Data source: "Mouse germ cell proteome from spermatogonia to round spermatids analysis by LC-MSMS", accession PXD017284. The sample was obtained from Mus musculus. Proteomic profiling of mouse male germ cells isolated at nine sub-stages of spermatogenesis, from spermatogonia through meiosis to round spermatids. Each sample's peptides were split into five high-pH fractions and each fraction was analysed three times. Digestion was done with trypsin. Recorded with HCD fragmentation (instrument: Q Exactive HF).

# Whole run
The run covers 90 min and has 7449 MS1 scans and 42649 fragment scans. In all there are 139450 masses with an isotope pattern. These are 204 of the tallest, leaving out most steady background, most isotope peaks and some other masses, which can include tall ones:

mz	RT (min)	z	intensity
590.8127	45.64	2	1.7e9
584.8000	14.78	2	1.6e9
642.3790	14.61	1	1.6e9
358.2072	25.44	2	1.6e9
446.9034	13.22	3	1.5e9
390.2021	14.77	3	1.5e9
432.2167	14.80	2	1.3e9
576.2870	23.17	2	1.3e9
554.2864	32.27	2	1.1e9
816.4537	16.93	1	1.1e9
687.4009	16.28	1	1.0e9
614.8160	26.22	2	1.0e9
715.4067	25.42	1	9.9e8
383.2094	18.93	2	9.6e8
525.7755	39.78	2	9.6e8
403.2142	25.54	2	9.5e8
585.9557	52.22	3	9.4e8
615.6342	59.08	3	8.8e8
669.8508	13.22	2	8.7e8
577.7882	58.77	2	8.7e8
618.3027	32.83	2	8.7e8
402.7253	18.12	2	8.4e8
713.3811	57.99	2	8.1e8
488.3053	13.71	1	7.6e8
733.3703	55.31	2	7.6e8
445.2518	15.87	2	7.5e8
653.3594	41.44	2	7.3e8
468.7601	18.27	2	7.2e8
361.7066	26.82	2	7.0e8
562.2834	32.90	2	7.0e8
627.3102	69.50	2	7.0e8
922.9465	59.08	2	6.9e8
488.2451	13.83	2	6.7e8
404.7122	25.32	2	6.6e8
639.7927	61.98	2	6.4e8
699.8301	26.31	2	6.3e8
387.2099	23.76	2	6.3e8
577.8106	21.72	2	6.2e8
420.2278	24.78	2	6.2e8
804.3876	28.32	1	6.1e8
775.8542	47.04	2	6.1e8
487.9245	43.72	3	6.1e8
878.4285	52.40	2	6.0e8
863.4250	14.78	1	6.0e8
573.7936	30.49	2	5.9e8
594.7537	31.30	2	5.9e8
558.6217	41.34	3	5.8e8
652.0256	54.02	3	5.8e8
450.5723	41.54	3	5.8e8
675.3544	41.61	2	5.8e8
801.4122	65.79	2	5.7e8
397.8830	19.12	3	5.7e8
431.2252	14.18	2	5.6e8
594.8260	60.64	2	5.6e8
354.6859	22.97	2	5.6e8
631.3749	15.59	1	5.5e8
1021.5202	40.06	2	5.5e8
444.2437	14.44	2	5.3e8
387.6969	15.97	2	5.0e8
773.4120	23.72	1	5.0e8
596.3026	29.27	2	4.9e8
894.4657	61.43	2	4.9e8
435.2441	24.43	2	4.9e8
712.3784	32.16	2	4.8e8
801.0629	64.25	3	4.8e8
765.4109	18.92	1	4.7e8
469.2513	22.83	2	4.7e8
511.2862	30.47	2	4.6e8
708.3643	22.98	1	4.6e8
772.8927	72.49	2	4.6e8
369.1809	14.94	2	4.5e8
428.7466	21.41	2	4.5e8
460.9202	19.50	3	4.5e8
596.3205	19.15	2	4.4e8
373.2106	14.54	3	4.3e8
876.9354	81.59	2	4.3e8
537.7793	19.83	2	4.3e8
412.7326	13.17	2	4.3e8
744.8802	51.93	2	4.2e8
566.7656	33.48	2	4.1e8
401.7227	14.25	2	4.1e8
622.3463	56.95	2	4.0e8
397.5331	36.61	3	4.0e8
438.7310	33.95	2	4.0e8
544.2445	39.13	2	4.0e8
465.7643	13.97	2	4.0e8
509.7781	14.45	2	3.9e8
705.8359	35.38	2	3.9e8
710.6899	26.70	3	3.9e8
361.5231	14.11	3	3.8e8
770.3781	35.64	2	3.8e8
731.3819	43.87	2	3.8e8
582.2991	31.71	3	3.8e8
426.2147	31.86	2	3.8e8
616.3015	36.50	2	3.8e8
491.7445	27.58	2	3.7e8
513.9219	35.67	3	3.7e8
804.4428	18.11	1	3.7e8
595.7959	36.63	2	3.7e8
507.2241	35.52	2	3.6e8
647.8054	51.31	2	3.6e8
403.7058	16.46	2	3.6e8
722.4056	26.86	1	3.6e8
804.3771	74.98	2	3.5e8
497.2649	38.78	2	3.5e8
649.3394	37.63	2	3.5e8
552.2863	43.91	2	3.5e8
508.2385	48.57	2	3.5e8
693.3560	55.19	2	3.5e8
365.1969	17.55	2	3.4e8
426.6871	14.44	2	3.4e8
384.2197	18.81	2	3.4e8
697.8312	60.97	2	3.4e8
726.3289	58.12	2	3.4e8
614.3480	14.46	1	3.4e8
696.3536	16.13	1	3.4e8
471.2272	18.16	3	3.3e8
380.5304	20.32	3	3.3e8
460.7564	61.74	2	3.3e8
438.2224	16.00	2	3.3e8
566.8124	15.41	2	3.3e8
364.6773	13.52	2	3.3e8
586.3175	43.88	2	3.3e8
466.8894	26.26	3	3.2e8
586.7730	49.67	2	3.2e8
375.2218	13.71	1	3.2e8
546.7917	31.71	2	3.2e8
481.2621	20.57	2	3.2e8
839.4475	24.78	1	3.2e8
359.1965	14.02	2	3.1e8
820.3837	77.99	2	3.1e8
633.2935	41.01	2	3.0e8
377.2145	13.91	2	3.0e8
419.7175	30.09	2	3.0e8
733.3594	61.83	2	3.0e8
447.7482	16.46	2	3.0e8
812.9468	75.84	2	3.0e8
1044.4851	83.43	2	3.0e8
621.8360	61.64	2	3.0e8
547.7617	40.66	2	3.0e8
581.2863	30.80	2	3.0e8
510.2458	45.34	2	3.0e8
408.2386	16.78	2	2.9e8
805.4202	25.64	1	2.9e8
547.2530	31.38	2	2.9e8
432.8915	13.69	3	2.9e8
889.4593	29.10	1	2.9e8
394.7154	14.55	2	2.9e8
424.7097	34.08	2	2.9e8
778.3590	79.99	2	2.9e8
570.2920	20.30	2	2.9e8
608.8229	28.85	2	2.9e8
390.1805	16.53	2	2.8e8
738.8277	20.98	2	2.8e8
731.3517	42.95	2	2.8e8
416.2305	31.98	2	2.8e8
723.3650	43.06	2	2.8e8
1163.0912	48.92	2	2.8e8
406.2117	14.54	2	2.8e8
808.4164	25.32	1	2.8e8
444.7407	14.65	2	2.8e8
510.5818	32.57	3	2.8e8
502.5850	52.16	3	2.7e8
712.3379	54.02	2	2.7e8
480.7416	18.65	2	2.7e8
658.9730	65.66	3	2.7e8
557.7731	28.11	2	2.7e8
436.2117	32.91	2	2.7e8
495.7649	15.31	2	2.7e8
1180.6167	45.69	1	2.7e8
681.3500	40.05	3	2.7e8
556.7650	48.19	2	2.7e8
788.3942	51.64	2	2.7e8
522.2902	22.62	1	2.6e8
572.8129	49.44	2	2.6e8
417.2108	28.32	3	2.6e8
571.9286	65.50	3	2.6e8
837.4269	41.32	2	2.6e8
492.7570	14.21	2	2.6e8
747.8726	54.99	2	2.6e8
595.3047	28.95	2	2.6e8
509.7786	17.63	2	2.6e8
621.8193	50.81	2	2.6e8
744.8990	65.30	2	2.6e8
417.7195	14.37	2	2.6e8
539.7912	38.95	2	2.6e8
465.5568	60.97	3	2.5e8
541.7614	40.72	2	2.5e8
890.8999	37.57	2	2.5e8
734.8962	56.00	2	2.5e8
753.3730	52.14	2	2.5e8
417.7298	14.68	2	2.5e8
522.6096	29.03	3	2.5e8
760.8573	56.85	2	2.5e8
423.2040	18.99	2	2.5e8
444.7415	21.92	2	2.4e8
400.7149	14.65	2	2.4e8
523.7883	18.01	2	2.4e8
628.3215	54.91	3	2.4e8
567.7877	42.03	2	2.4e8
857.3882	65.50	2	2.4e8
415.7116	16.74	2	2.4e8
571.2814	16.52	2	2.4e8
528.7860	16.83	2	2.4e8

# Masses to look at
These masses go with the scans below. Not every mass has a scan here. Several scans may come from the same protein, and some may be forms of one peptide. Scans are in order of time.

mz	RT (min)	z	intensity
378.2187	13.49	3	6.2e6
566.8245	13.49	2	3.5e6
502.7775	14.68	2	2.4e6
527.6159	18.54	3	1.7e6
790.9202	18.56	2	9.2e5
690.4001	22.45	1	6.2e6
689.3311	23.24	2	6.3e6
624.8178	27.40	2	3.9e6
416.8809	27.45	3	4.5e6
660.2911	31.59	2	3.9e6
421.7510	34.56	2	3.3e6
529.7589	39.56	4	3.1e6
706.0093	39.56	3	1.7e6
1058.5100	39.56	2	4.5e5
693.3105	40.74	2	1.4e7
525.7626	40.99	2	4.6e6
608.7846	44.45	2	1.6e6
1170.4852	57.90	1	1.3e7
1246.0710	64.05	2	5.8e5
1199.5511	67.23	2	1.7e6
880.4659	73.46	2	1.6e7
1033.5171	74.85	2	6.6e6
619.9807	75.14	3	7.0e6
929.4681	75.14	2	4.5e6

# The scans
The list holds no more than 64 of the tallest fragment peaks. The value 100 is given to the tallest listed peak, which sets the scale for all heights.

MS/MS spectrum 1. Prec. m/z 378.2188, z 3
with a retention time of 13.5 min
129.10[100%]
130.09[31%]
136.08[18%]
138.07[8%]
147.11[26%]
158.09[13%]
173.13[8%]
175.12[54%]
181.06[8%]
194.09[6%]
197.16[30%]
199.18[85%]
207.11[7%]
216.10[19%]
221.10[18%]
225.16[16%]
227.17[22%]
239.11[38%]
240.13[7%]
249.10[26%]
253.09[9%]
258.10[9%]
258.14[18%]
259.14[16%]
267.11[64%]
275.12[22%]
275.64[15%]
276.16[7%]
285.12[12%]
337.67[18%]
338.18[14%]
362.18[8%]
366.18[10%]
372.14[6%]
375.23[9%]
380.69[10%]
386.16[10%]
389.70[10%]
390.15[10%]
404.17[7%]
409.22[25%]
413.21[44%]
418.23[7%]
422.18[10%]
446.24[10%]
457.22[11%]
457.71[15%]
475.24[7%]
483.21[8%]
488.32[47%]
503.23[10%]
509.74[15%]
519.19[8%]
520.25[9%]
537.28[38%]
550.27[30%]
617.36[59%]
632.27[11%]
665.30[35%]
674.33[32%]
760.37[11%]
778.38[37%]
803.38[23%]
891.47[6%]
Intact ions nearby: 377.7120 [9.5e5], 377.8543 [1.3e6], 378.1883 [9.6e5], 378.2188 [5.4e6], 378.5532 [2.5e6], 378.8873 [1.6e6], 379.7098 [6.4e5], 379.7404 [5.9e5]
Top hit: KLIIDHHEK [confident]
From: Dynein regulatory complex subunit 2 (Ccdc65, Q8VHI7)
Interpreted peaks: 147.11 [y1+]; 413.21 [y3+]; 207.11 [y3++]; 550.27 [y4+]; 275.64 [y4++]; 665.30 [y5+]; 778.38 [y6+]; 389.70 [y6++]; 891.47 [y7+]; 446.24 [y7++]; 129.10 [y1-H2O+]; 130.09 [y1-NH3+]; 258.14 [y2-H2O+]; 760.37 [y6-H2O+]; 380.69 [y6-H2O++]; 225.16 [b2-NH3+]; 366.18 [IDH internal]; 386.16 [HHE-H2O internal]; 390.15 [DHH internal]; 404.17 [HHE internal]; 503.23 [IDHH internal]; 519.19 [DHHE internal]

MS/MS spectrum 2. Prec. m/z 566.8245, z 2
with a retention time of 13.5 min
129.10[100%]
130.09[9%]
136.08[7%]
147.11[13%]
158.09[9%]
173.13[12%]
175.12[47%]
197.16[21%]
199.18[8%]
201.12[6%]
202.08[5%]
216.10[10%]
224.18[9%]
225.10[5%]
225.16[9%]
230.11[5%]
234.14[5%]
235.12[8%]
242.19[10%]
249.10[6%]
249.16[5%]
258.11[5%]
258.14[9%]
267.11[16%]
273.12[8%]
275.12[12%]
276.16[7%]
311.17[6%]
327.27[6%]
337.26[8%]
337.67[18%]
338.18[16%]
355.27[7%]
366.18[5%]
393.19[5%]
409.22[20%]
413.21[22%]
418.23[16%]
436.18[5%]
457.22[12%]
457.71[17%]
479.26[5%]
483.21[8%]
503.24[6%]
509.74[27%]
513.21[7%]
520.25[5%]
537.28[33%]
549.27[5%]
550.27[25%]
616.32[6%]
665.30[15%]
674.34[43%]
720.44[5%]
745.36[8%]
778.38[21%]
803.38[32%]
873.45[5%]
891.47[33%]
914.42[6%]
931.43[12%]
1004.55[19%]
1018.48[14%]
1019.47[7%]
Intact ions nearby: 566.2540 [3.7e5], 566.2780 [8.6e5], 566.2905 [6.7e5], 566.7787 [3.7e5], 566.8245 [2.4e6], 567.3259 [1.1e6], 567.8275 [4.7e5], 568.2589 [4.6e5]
The same neutral mass as scan 1, in a different charge state and at about the same time. The peaks in common include scan 1's y1+, y3+, y4+, y5+, y6+ and y7+.
Top hit: KLIIDHHEK [confident]
From: Dynein regulatory complex subunit 2 (Ccdc65, Q8VHI7)
Interpreted peaks: 147.11 [y1+]; 276.16 [y2+]; 413.21 [y3+]; 550.27 [y4+]; 665.30 [y5+]; 778.38 [y6+]; 891.47 [y7+]; 1004.55 [y8+]; 242.19 [b2+]; 355.27 [b3+]; 720.44 [b6+]; 129.10 [y1-H2O+]; 130.09 [y1-NH3+]; 258.14 [y2-H2O+]; 873.45 [y7-H2O+]; 224.18 [b2-H2O+]; 225.16 [b2-NH3+]; 337.26 [b3-H2O+]; 327.27 [a3+]; 366.18 [IDH internal]; 479.26 [IIDH internal]; 503.24 [IDHH internal]

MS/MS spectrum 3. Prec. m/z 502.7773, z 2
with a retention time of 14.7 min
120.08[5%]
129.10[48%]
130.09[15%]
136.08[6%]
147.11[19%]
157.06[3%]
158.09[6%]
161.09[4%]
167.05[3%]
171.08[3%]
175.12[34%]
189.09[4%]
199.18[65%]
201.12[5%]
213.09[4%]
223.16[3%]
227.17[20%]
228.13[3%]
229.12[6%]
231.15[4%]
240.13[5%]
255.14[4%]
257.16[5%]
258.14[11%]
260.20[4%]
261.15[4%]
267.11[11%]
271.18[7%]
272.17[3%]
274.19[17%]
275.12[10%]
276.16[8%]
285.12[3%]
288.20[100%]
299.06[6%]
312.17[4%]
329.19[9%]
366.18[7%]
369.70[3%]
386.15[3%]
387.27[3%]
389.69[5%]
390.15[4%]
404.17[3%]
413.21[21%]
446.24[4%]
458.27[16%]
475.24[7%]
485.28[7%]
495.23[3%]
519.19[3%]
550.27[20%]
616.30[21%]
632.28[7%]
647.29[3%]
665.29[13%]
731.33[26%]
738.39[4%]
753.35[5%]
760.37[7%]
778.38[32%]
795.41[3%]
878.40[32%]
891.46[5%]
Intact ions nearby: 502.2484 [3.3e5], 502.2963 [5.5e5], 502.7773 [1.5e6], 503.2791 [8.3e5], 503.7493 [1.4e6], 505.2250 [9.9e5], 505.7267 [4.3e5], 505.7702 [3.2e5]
Compared with scan 2, this peptide measures about 128.09 Da lighter. The peaks in common include that scan's y1+, y2+, y3+, y4+, y5+, y6+ and y7+. Moved by the same mass: that scan's b3+ to 227.17 (b2+ here).
Top hit: LIIDHHEK [confident]
From: Dynein regulatory complex subunit 2 (Ccdc65, Q8VHI7)
Interpreted peaks: 147.11 [y1+]; 276.16 [y2+]; 413.21 [y3+]; 550.27 [y4+]; 665.29 [y5+]; 778.38 [y6+]; 389.69 [y6++]; 891.46 [y7+]; 446.24 [y7++]; 227.17 [b2+]; 129.10 [y1-H2O+]; 130.09 [y1-NH3+]; 258.14 [y2-H2O+]; 647.29 [y5-H2O+]; 760.37 [y6-H2O+]; 199.18 [a2+]; 366.18 [IDH internal]; 386.15 [HHE-H2O internal]; 390.15 [DHH internal]; 404.17 [HHE internal]; 519.19 [DHHE internal]

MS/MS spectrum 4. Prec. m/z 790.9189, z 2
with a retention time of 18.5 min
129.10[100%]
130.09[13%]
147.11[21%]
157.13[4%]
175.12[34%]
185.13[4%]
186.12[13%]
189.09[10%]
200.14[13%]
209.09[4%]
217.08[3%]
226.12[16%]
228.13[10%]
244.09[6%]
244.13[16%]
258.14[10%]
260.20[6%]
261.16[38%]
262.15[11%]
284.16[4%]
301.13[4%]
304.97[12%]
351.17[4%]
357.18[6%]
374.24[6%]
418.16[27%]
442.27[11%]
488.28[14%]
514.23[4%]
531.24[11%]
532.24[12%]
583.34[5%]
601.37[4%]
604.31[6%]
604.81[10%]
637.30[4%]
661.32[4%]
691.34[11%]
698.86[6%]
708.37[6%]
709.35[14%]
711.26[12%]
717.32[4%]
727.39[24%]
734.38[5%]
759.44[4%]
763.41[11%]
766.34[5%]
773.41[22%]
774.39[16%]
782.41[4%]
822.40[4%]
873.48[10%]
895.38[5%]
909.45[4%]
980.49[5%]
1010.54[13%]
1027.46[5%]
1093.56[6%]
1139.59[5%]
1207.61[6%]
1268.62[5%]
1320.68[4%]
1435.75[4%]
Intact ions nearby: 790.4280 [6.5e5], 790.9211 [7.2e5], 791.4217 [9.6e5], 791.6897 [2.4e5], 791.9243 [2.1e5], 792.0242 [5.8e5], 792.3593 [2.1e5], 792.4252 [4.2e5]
Top hit: LAKEEHNSALNLNK [confident]
From: Dynein regulatory complex subunit 2 (Ccdc65, Q8VHI7)
Interpreted peaks: 147.11 [y1+]; 261.16 [y2+]; 374.24 [y3+]; 488.28 [y4+]; 601.37 [y5+]; 759.44 [y7+]; 873.48 [y8+]; 1010.54 [y9+]; 1139.59 [y10+]; 1268.62 [y11+]; 698.86 [y12++]; 734.38 [y13++]; 185.13 [b2+]; 442.27 [b4+]; 708.37 [b6+]; 822.40 [b7+]; 909.45 [b8+]; 980.49 [b9+]; 1093.56 [b10+]; 1207.61 [b11+]; 604.31 [b11++]; 1320.68 [b12+]; 129.10 [y1-H2O+]; 130.09 [y1-NH3+]; 244.13 [y2-NH3+]; 691.34 [b6-NH3+]; 709.35 [b13-NH3++]; 157.13 [a2+]; 782.41 [prec-NH3++]

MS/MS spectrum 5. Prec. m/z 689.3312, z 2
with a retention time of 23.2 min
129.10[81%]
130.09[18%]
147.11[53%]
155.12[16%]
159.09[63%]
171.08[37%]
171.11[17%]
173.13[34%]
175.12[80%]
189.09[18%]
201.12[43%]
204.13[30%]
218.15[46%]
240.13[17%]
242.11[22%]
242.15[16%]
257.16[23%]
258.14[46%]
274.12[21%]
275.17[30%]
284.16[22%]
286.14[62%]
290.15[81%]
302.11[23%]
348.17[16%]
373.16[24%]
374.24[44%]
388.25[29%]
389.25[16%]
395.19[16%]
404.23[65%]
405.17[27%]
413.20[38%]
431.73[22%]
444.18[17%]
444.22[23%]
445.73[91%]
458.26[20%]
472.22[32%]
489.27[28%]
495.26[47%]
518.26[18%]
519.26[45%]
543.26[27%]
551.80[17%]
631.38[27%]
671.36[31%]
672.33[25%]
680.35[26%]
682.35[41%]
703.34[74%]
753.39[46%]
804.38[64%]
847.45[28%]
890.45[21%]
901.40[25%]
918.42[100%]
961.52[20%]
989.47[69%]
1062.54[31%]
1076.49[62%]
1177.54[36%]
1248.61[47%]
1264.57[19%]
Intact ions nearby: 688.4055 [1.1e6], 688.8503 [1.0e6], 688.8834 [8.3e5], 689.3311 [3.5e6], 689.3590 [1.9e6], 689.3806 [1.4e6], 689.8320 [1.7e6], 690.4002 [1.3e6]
Top hit: LSTSANTGQIDDR [confident]
From: Solute carrier family 41 member 3 (Slc41a3, Q921R8)
Interpreted peaks: 175.12 [y1+]; 290.15 [y2+]; 405.17 [y3+]; 703.34 [y6+]; 804.38 [y7+]; 918.42 [y8+]; 989.47 [y9+]; 1076.49 [y10+]; 1177.54 [y11+]; 1264.57 [y12+]; 201.12 [b2+]; 901.40 [y8-NH3+]; 284.16 [b3-H2O+]; 173.13 [a2+]

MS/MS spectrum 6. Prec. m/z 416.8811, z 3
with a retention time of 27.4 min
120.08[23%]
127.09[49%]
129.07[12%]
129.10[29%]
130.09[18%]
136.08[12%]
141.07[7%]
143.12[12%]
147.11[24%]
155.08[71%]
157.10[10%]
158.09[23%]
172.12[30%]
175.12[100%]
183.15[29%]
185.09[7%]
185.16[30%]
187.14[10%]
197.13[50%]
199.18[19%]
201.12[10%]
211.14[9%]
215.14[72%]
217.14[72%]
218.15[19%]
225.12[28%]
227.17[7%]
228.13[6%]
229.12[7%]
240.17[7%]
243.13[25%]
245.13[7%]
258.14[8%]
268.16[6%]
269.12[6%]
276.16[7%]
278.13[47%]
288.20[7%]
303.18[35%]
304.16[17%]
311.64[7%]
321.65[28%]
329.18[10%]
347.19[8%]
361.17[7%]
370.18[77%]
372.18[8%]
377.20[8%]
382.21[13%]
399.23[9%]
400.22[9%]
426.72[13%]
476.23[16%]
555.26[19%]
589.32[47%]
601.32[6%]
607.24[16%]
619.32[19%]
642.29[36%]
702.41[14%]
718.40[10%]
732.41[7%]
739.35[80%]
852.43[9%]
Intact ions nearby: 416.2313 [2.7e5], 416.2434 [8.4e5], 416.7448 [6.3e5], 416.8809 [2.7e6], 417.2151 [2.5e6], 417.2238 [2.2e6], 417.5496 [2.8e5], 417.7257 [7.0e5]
Top hit: ELGPLPSHDAGR [confident]
From: Solute carrier family 41 member 3 (Slc41a3, Q921R8)
Interpreted peaks: 175.12 [y1+]; 303.18 [y3+]; 555.26 [y5+]; 278.13 [y5++]; 642.29 [y6+]; 321.65 [y6++]; 739.35 [y7+]; 370.18 [y7++]; 852.43 [y8+]; 426.72 [y8++]; 243.13 [b2+]; 158.09 [y1-NH3+]; 361.17 [y7-H2O++]; 225.12 [b2-H2O+]; 215.14 [a2+]; 127.09 [GP-CO internal]; 129.07 [AG internal]; 155.08 [GP internal]; 157.10 [PS-CO internal]; 183.15 [PL-CO internal]; 185.09 [PS internal]; 211.14 [PL internal]; 268.16 [LGP internal]

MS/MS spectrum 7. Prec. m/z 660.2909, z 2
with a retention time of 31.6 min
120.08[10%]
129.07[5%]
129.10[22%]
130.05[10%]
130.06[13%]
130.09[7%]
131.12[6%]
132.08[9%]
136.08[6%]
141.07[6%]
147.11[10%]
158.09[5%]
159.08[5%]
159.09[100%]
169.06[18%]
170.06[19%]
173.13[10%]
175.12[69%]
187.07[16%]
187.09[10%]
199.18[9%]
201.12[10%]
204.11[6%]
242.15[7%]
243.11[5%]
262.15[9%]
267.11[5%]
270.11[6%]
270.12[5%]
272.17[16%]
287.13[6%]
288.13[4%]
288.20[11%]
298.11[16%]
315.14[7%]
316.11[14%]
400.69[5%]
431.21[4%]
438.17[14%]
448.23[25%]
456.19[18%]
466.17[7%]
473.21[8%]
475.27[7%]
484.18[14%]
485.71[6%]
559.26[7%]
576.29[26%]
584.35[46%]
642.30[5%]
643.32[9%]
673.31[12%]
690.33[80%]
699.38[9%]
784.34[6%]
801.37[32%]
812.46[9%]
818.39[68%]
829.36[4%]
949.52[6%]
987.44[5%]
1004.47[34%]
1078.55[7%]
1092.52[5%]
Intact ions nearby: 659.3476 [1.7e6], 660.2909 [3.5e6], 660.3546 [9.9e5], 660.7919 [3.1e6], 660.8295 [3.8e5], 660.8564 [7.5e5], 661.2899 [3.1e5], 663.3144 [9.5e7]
Top hit: EGEWQNQC[Carbamidomethyl]IR [confident]
From: Dynein regulatory complex subunit 2 (Ccdc65, Q8VHI7)
Interpreted peaks: 175.12 [y1+]; 288.20 [y2+]; 448.23 [y3+]; 576.29 [y4+]; 690.33 [y5+]; 818.39 [y6+]; 1004.47 [y7+]; 187.07 [b2+]; 316.11 [b3+]; 158.09 [y1-NH3+]; 431.21 [y3-NH3+]; 559.26 [y4-NH3+]; 673.31 [y5-NH3+]; 801.37 [y6-NH3+]; 987.44 [y7-NH3+]; 169.06 [b2-H2O+]; 484.18 [b4-H2O+]; 159.08 [a2+]; 243.11 [QN internal]; 315.14 [WQ internal]; 159.09 [immonium W]
Probable co-eluting peptide: LQEHLDPALQR, charge 2, m/z 660.36; its peaks: 242.15 [b2+]; 584.35 [y5+]; 699.38 [y6+]; 812.46 [y7+]; 949.52 [y8+]; 1078.55 [y9+]

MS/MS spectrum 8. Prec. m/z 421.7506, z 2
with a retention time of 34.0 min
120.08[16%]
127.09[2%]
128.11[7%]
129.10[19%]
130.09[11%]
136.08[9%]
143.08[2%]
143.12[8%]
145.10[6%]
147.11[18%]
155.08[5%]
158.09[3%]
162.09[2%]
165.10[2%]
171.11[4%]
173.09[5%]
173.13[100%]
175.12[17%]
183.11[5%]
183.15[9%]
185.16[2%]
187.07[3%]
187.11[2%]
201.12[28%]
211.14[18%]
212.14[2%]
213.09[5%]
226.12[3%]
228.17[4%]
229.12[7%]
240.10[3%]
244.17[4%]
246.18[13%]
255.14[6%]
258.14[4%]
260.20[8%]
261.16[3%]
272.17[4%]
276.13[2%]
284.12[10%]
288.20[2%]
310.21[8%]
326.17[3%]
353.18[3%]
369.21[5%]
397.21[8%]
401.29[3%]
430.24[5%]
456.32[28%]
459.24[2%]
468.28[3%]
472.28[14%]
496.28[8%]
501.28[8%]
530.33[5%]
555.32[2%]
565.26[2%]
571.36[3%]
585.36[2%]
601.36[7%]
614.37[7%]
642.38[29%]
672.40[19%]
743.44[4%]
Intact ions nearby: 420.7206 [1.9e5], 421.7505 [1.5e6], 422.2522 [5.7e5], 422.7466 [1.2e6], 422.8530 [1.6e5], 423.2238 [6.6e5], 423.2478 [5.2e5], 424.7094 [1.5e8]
Top hit: SLGEPLVK [probable]
From: DNA-binding protein RFX2 (Rfx2, P48379)
Interpreted peaks: 147.11 [y1+]; 246.18 [y2+]; 456.32 [y4+]; 585.36 [y5+]; 642.38 [y6+]; 201.12 [b2+]; 258.14 [b3+]; 129.10 [y1-H2O+]; 130.09 [y1-NH3+]; 228.17 [y2-H2O+]; 183.11 [b2-H2O+]; 173.13 [a2+]; 143.12 [LG-CO internal]; 171.11 [LG internal]; 183.15 [PL-CO internal]; 187.07 [GE internal]; 211.14 [PL internal]; 284.12 [GEP internal]; 310.21 [PLV internal]; 397.21 [LGEP internal]

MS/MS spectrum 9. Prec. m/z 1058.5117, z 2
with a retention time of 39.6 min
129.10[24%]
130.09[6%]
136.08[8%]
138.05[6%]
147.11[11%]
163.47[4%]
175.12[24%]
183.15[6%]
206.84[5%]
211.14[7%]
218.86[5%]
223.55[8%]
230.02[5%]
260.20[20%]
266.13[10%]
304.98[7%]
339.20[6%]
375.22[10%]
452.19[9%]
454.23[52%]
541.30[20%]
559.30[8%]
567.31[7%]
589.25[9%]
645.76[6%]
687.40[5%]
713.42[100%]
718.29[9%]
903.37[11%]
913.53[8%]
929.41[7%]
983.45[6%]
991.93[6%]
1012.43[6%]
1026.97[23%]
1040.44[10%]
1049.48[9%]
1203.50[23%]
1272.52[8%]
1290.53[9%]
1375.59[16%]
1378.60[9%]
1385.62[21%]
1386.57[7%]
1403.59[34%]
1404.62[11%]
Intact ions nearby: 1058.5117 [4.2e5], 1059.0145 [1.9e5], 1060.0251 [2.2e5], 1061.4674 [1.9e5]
Top hit: HGEQHEGQHYSIPLQDLK [confident]
From: Small ribosomal subunit protein mS29 (Dap3, Q9ER88)
Interpreted peaks: 147.11 [y1+]; 260.20 [y2+]; 375.22 [y3+]; 713.42 [y6+]; 913.53 [y8+]; 452.19 [b4+]; 589.25 [b5+]; 718.29 [b6+]; 903.37 [b8+]; 1040.44 [b9+]; 1203.50 [b10+]; 1290.53 [b11+]; 645.76 [b11++]; 1403.59 [b12+]; 129.10 [y1-H2O+]; 130.09 [y1-NH3+]; 1272.52 [b11-H2O+]; 1385.62 [b12-H2O+]; 1386.57 [b12-NH3+]; 1012.43 [a9+]; 183.15 [IP-CO internal]; 211.14 [IP internal]; 266.13 [QH internal]; 339.20 [PLQ internal]; 454.23 [PLQD internal]; 567.31 [PLQDL internal]; 136.08 [immonium Y]

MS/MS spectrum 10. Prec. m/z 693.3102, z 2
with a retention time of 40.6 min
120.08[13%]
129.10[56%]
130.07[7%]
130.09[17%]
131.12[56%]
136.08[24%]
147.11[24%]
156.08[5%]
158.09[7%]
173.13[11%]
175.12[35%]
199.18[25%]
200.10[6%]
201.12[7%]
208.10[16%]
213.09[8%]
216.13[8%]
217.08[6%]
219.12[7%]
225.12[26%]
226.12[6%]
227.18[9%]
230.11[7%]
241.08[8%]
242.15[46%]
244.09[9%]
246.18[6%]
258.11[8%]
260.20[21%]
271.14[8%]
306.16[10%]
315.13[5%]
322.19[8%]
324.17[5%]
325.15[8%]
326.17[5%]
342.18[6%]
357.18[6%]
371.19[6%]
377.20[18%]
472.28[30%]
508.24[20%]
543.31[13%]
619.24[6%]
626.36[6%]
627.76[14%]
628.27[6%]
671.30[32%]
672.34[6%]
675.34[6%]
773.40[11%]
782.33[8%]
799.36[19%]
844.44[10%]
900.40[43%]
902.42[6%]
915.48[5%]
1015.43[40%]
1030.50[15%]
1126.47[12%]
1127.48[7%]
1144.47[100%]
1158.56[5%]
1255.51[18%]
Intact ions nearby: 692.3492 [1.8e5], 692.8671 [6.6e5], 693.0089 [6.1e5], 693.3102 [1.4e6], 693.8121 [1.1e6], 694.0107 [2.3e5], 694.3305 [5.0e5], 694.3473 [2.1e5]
Top hit: LQEDTQYMAMR [confident]
From: DNA-binding protein RFX2 (Rfx2, P48379)
Interpreted peaks: 175.12 [y1+]; 306.16 [y2+]; 377.20 [y3+]; 508.24 [y4+]; 671.30 [y5+]; 799.36 [y6+]; 900.40 [y7+]; 1015.43 [y8+]; 1144.47 [y9+]; 242.15 [b2+]; 371.19 [b3+]; 158.09 [y1-NH3+]; 782.33 [y6-NH3+]; 1126.47 [y9-H2O+]; 1255.51 [y10-NH3+]; 627.76 [y10-H2O++]; 225.12 [b2-NH3+]; 217.08 [DT internal]; 230.11 [TQ internal]; 258.11 [QE internal]; 136.08 [immonium Y]

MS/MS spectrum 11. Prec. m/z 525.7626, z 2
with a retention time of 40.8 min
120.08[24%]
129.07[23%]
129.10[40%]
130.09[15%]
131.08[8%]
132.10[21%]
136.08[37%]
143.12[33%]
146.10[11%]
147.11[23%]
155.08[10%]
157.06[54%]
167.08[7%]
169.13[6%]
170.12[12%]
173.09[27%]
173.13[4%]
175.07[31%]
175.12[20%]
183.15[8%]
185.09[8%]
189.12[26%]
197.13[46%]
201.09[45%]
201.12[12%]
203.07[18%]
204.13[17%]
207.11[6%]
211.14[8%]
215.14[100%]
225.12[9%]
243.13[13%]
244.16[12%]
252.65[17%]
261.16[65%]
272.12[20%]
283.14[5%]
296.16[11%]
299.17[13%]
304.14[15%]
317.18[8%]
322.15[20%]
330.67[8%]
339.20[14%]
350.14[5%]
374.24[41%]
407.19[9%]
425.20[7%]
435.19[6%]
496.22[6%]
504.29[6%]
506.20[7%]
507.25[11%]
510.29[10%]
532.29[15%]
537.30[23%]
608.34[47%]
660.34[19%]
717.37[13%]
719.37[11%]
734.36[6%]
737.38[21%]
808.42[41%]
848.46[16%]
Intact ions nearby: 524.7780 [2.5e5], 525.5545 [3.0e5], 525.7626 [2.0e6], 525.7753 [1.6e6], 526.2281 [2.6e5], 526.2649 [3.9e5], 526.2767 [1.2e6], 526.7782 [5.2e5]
Top hit: SDPSHPLQGI [probable]
From: DNA-binding protein RFX2 (Rfx2, P48379)
Interpreted peaks: 132.10 [y1+]; 189.12 [y2+]; 317.18 [y3+]; 848.46 [y8+]; 203.07 [b2+]; 734.36 [b7+]; 299.17 [y3-H2O+]; 510.29 [y5-NH3+]; 506.20 [b5-H2O+]; 175.07 [a2+]; 272.12 [a3+]
Probable co-eluting peptide: EIAEAYLGGK, charge 2, m/z 525.78; its peaks: 147.11 [y1+]; 204.13 [y2+]; 243.13 [b2+]; 261.16 [y3+]; 374.24 [y4+]; 537.30 [y5+]; 608.34 [y6+]; 737.38 [y7+]; 808.42 [y8+]

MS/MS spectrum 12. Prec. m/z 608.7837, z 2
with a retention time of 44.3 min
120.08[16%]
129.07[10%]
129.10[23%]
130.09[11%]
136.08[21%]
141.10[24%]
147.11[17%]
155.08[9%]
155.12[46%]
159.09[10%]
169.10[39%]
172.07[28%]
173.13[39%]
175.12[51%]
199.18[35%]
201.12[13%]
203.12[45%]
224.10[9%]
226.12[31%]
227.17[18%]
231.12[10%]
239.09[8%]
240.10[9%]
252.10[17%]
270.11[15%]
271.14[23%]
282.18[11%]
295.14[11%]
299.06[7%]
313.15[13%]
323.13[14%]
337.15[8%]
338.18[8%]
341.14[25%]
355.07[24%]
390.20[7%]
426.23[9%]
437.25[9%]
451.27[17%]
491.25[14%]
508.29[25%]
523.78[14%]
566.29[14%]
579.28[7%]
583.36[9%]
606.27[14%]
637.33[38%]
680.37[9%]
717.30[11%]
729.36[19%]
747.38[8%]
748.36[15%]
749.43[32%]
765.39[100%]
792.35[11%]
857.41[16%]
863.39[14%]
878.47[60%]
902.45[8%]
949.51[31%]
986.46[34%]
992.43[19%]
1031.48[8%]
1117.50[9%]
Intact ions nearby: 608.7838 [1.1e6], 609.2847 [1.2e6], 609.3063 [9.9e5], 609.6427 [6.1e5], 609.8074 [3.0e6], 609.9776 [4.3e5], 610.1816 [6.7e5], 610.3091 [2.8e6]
Top hit: VMEQYDIYR [confident]
From: Kinetochore protein Nuf2 (Nuf2, Q99P69)
Interpreted peaks: 175.12 [y1+]; 338.18 [y2+]; 451.27 [y3+]; 566.29 [y4+]; 729.36 [y5+]; 857.41 [y6+]; 986.46 [y7+]; 1117.50 [y8+]; 231.12 [b2+]; 203.12 [a2+]; 136.08 [immonium Y]

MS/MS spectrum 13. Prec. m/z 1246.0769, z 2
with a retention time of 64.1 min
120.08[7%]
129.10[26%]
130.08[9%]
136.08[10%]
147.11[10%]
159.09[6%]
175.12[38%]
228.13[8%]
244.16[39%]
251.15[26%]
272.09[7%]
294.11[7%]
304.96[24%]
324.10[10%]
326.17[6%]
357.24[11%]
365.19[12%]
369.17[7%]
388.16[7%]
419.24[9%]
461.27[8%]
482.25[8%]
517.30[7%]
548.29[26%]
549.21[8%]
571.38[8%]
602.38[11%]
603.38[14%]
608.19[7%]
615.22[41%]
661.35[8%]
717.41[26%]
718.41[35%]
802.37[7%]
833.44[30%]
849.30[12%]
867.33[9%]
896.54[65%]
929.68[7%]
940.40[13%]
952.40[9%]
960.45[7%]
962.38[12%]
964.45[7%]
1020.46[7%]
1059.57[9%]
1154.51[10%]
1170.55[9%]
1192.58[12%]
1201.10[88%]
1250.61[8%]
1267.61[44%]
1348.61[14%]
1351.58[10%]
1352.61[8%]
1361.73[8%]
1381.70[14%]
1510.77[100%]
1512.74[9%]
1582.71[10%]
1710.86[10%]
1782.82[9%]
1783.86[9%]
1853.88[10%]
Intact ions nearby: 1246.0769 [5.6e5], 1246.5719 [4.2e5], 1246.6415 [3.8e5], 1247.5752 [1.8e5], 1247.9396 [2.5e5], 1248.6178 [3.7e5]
Top hit: ATSSDSC[Carbamidomethyl]ASLPASDEDPEVTLLPK with an M+1 precursor [probable]
From: DNA-binding protein RFX2 (Rfx2, P48379)
Interpreted peaks: 147.11 [y1+]; 244.16 [y2+]; 357.24 [y3+]; 571.38 [y5+]; 896.54 [y8+]; 1510.77 [y14+]; 1710.86 [y16+]; 549.21 [b6+]; 867.33 [b9+]; 129.10 [y1-H2O+]; 130.08 [y1-NH3+]; 849.30 [b9-H2O+]; 962.38 [b10-H2O+]; 326.17 [PEV internal]; 615.22 [PASDED internal]

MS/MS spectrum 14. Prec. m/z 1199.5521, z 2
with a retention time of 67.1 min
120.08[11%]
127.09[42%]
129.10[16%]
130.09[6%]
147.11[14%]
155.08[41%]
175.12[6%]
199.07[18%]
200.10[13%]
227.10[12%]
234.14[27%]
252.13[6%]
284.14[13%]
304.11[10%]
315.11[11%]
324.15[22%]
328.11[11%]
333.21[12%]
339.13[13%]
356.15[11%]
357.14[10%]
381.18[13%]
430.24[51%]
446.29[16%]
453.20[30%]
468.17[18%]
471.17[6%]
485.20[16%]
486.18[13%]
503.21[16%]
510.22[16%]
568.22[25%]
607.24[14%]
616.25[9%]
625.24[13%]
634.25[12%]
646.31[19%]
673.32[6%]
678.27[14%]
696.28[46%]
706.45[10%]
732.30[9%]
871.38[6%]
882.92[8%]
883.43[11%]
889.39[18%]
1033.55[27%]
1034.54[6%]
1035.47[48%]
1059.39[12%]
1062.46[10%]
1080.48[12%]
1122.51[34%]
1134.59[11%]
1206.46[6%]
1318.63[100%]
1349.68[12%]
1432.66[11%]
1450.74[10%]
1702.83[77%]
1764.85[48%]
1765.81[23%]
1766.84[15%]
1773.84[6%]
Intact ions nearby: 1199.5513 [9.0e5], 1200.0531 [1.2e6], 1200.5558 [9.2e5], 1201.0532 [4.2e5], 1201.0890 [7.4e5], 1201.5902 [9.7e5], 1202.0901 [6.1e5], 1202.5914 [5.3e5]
Top hit: GPPEEDAPSSLPVSPYESEPWK [confident]
From: Small ribosomal subunit protein mS40 (Mrps18b, Q99N84)
Interpreted peaks: 147.11 [y1+]; 430.24 [y3+]; 646.31 [y5+]; 1035.47 [y8+]; 1122.51 [y9+]; 1318.63 [y11+]; 1702.83 [y15+]; 155.08 [b2+]; 252.13 [b3+]; 381.18 [b4+]; 510.22 [b5+]; 625.24 [b6+]; 696.28 [b7+]; 1080.48 [b11+]; 129.10 [y1-H2O+]; 130.09 [y1-NH3+]; 607.24 [b6-H2O+]; 678.27 [b7-H2O+]; 127.09 [a2+]; 227.10 [PE internal]; 284.14 [PW internal]; 324.15 [PPE internal]; 453.20 [PPEE internal]; 568.22 [PPEED internal]

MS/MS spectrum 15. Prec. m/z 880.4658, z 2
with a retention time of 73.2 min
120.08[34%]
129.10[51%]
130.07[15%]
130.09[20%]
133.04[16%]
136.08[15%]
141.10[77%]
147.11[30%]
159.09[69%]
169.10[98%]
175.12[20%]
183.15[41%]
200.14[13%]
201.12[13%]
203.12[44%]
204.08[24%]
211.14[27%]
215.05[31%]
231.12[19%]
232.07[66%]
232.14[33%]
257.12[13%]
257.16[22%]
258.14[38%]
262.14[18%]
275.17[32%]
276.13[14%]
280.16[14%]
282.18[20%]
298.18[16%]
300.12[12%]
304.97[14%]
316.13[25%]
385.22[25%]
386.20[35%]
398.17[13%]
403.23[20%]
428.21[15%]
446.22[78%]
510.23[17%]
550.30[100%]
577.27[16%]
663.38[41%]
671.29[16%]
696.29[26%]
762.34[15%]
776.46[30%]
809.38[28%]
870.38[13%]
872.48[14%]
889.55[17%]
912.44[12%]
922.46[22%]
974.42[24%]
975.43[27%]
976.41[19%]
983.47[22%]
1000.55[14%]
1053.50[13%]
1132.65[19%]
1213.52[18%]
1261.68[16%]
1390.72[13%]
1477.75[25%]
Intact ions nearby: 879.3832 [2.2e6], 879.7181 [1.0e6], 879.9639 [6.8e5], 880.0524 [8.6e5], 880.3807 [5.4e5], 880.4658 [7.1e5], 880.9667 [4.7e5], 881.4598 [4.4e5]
Top hit: APLSEEDQLLIFQQK with an M+1 precursor [confident]
From: Dynein regulatory complex subunit 2 (Ccdc65, Q8VHI7)
Interpreted peaks: 147.11 [y1+]; 275.17 [y2+]; 403.23 [y3+]; 550.30 [y4+]; 663.38 [y5+]; 776.46 [y6+]; 889.55 [y7+]; 1261.68 [y10+]; 1390.72 [y11+]; 1477.75 [y12+]; 169.10 [b2+]; 282.18 [b3+]; 870.38 [b8+]; 983.47 [b9+]; 129.10 [y1-H2O+]; 130.09 [y1-NH3+]; 257.16 [y2-H2O+]; 258.14 [y2-NH3+]; 385.22 [y3-H2O+]; 386.20 [y3-NH3+]; 141.10 [a2+]; 280.16 [PLS-H2O internal]; 298.18 [PLS internal]; 671.29 [PLSEED internal]; 120.08 [immonium F]

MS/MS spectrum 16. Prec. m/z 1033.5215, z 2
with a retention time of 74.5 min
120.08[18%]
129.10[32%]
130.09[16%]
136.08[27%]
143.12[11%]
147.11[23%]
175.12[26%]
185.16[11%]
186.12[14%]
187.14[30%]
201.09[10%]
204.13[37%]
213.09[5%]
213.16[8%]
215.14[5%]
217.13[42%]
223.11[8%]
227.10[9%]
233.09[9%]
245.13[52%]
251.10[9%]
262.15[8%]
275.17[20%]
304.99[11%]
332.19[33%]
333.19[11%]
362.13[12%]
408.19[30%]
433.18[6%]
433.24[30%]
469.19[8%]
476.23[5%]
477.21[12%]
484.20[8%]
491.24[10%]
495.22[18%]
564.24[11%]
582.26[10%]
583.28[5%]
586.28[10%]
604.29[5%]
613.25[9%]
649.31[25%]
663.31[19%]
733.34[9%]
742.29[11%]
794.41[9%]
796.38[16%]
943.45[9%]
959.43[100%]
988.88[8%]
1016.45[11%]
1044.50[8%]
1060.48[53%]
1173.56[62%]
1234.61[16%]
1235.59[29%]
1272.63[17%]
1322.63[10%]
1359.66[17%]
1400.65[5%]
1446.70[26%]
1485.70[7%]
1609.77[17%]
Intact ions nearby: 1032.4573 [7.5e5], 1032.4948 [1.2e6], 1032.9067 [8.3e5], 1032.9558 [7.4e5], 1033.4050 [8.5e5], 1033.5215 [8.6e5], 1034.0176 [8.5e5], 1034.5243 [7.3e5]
Top hit: VLPFYSSVLTPEEQEEAK [probable]
From: Dynein regulatory complex subunit 2 (Ccdc65, Q8VHI7)
Interpreted peaks: 147.11 [y1+]; 476.23 [y4+]; 604.29 [y5+]; 733.34 [y6+]; 959.43 [y8+]; 1060.48 [y9+]; 1173.56 [y10+]; 1272.63 [y11+]; 1359.66 [y12+]; 1446.70 [y13+]; 1609.77 [y14+]; 213.16 [b2+]; 794.41 [b7+]; 129.10 [y1-H2O+]; 130.09 [y1-NH3+]; 586.28 [y5-H2O+]; 796.38 [y14-H2O++]; 185.16 [a2+]; 408.19 [PFY internal]; 484.20 [PEEQ internal]; 495.22 [PFYS internal]; 742.29 [PEEQEE internal]; 120.08 [immonium F]; 136.08 [immonium Y]

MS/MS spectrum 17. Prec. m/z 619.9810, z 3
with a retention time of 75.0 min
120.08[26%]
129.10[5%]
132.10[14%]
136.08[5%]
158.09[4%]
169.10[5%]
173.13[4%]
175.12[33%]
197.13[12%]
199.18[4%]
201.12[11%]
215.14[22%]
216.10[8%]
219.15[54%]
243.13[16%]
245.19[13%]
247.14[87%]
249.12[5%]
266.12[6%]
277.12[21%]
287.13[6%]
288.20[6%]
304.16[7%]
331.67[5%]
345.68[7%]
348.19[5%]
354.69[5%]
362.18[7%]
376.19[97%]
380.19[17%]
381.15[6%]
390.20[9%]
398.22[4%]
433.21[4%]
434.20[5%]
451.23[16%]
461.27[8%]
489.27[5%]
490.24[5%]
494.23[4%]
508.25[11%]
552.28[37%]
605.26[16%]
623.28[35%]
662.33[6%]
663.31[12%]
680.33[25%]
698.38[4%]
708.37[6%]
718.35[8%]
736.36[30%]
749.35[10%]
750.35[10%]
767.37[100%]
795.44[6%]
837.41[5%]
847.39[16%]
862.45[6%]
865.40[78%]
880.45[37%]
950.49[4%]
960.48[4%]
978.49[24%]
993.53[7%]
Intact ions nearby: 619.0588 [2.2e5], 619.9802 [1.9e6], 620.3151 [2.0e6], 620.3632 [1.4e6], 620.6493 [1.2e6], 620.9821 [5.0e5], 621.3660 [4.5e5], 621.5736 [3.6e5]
Top hit: ELHQDIEILSQTFER [confident]
From: Dynein regulatory complex subunit 2 (Ccdc65, Q8VHI7)
Interpreted peaks: 175.12 [y1+]; 304.16 [y2+]; 451.23 [y3+]; 552.28 [y4+]; 680.33 [y5+]; 767.37 [y6+]; 880.45 [y7+]; 993.53 [y8+]; 243.13 [b2+]; 380.19 [b3+]; 508.25 [b4+]; 623.28 [b5+]; 736.36 [b6+]; 865.40 [b7+]; 433.21 [b7++]; 978.49 [b8+]; 158.09 [y1-NH3+]; 287.13 [y2-NH3+]; 434.20 [y3-NH3+]; 662.33 [y5-H2O+]; 663.31 [y5-NH3+]; 331.67 [y5-H2O++]; 749.35 [y6-H2O+]; 750.35 [y6-NH3+]; 862.45 [y7-H2O+]; 362.18 [b3-H2O+]; 490.24 [b4-H2O+]; 605.26 [b5-H2O+]; 718.35 [b6-H2O+]; 847.39 [b7-H2O+]; 960.48 [b8-H2O+]; 215.14 [a2+]; 837.41 [a7+]; 950.49 [a8+]; 173.13 [LS-CO internal]; 201.12 [LS internal]; 216.10 [SQ internal]; 249.12 [TF internal]; 266.12 [HQ internal]; 277.12 [FE internal]; 381.15 [HQD internal]; 494.23 [LHQD internal]; 120.08 [immonium F]

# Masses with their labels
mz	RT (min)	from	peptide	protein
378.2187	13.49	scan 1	KLIIDHHEK	Ccdc65
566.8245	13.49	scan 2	KLIIDHHEK	Ccdc65
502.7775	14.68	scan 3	LIIDHHEK	Ccdc65
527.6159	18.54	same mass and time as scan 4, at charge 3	LAKEEHNSALNLNK	Ccdc65
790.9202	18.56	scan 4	LAKEEHNSALNLNK	Ccdc65
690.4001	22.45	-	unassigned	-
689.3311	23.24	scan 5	LSTSANTGQIDDR	Slc41a3
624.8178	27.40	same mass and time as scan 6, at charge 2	ELGPLPSHDAGR	Slc41a3
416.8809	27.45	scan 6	ELGPLPSHDAGR	Slc41a3
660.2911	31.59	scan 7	EGEWQNQC[Carbamidomethyl]IR	Ccdc65
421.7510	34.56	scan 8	SLGEPLVK	Rfx2
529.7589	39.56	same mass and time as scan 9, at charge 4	HGEQHEGQHYSIPLQDLK	Dap3
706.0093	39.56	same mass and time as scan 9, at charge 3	HGEQHEGQHYSIPLQDLK	Dap3
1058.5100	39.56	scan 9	HGEQHEGQHYSIPLQDLK	Dap3
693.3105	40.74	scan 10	LQEDTQYMAMR	Rfx2
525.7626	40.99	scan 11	SDPSHPLQGI	Rfx2
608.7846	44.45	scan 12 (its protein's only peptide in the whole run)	VMEQYDIYR	Nuf2 (rests on one peptide)
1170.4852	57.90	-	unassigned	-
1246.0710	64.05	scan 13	ATSSDSC[Carbamidomethyl]ASLPASDEDPEVTLLPK with an M+1 precursor	Rfx2
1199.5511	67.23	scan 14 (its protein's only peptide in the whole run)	GPPEEDAPSSLPVSPYESEPWK	Mrps18b (rests on one peptide)
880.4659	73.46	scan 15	APLSEEDQLLIFQQK with an M+1 precursor	Ccdc65
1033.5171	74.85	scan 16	VLPFYSSVLTPEEQEEAK	Ccdc65
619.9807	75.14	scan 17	ELHQDIEILSQTFER	Ccdc65
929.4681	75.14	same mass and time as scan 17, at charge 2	ELHQDIEILSQTFER	Ccdc65

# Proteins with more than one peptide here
- Scans 1, 2, 3, 4, 7, 15, 16 and 17: 7 peptides of Dynein regulatory complex subunit 2 (Ccdc65, Q8VHI7). These scans cover residues 13-27, 50-63, 79-93, 161-169, 288-297 and 366-383 of its 493 residues.
- Scans 5 and 6: 2 peptides of Solute carrier family 41 member 3 (Slc41a3, Q921R8). These scans cover residues 19-30 and 124-136 of its 488 residues.
- Scans 8, 10, 11 and 13: 4 peptides of DNA-binding protein RFX2 (Rfx2, P48379). These scans cover residues 276-286, 399-422, 697-704 and 708-717 of its 717 residues.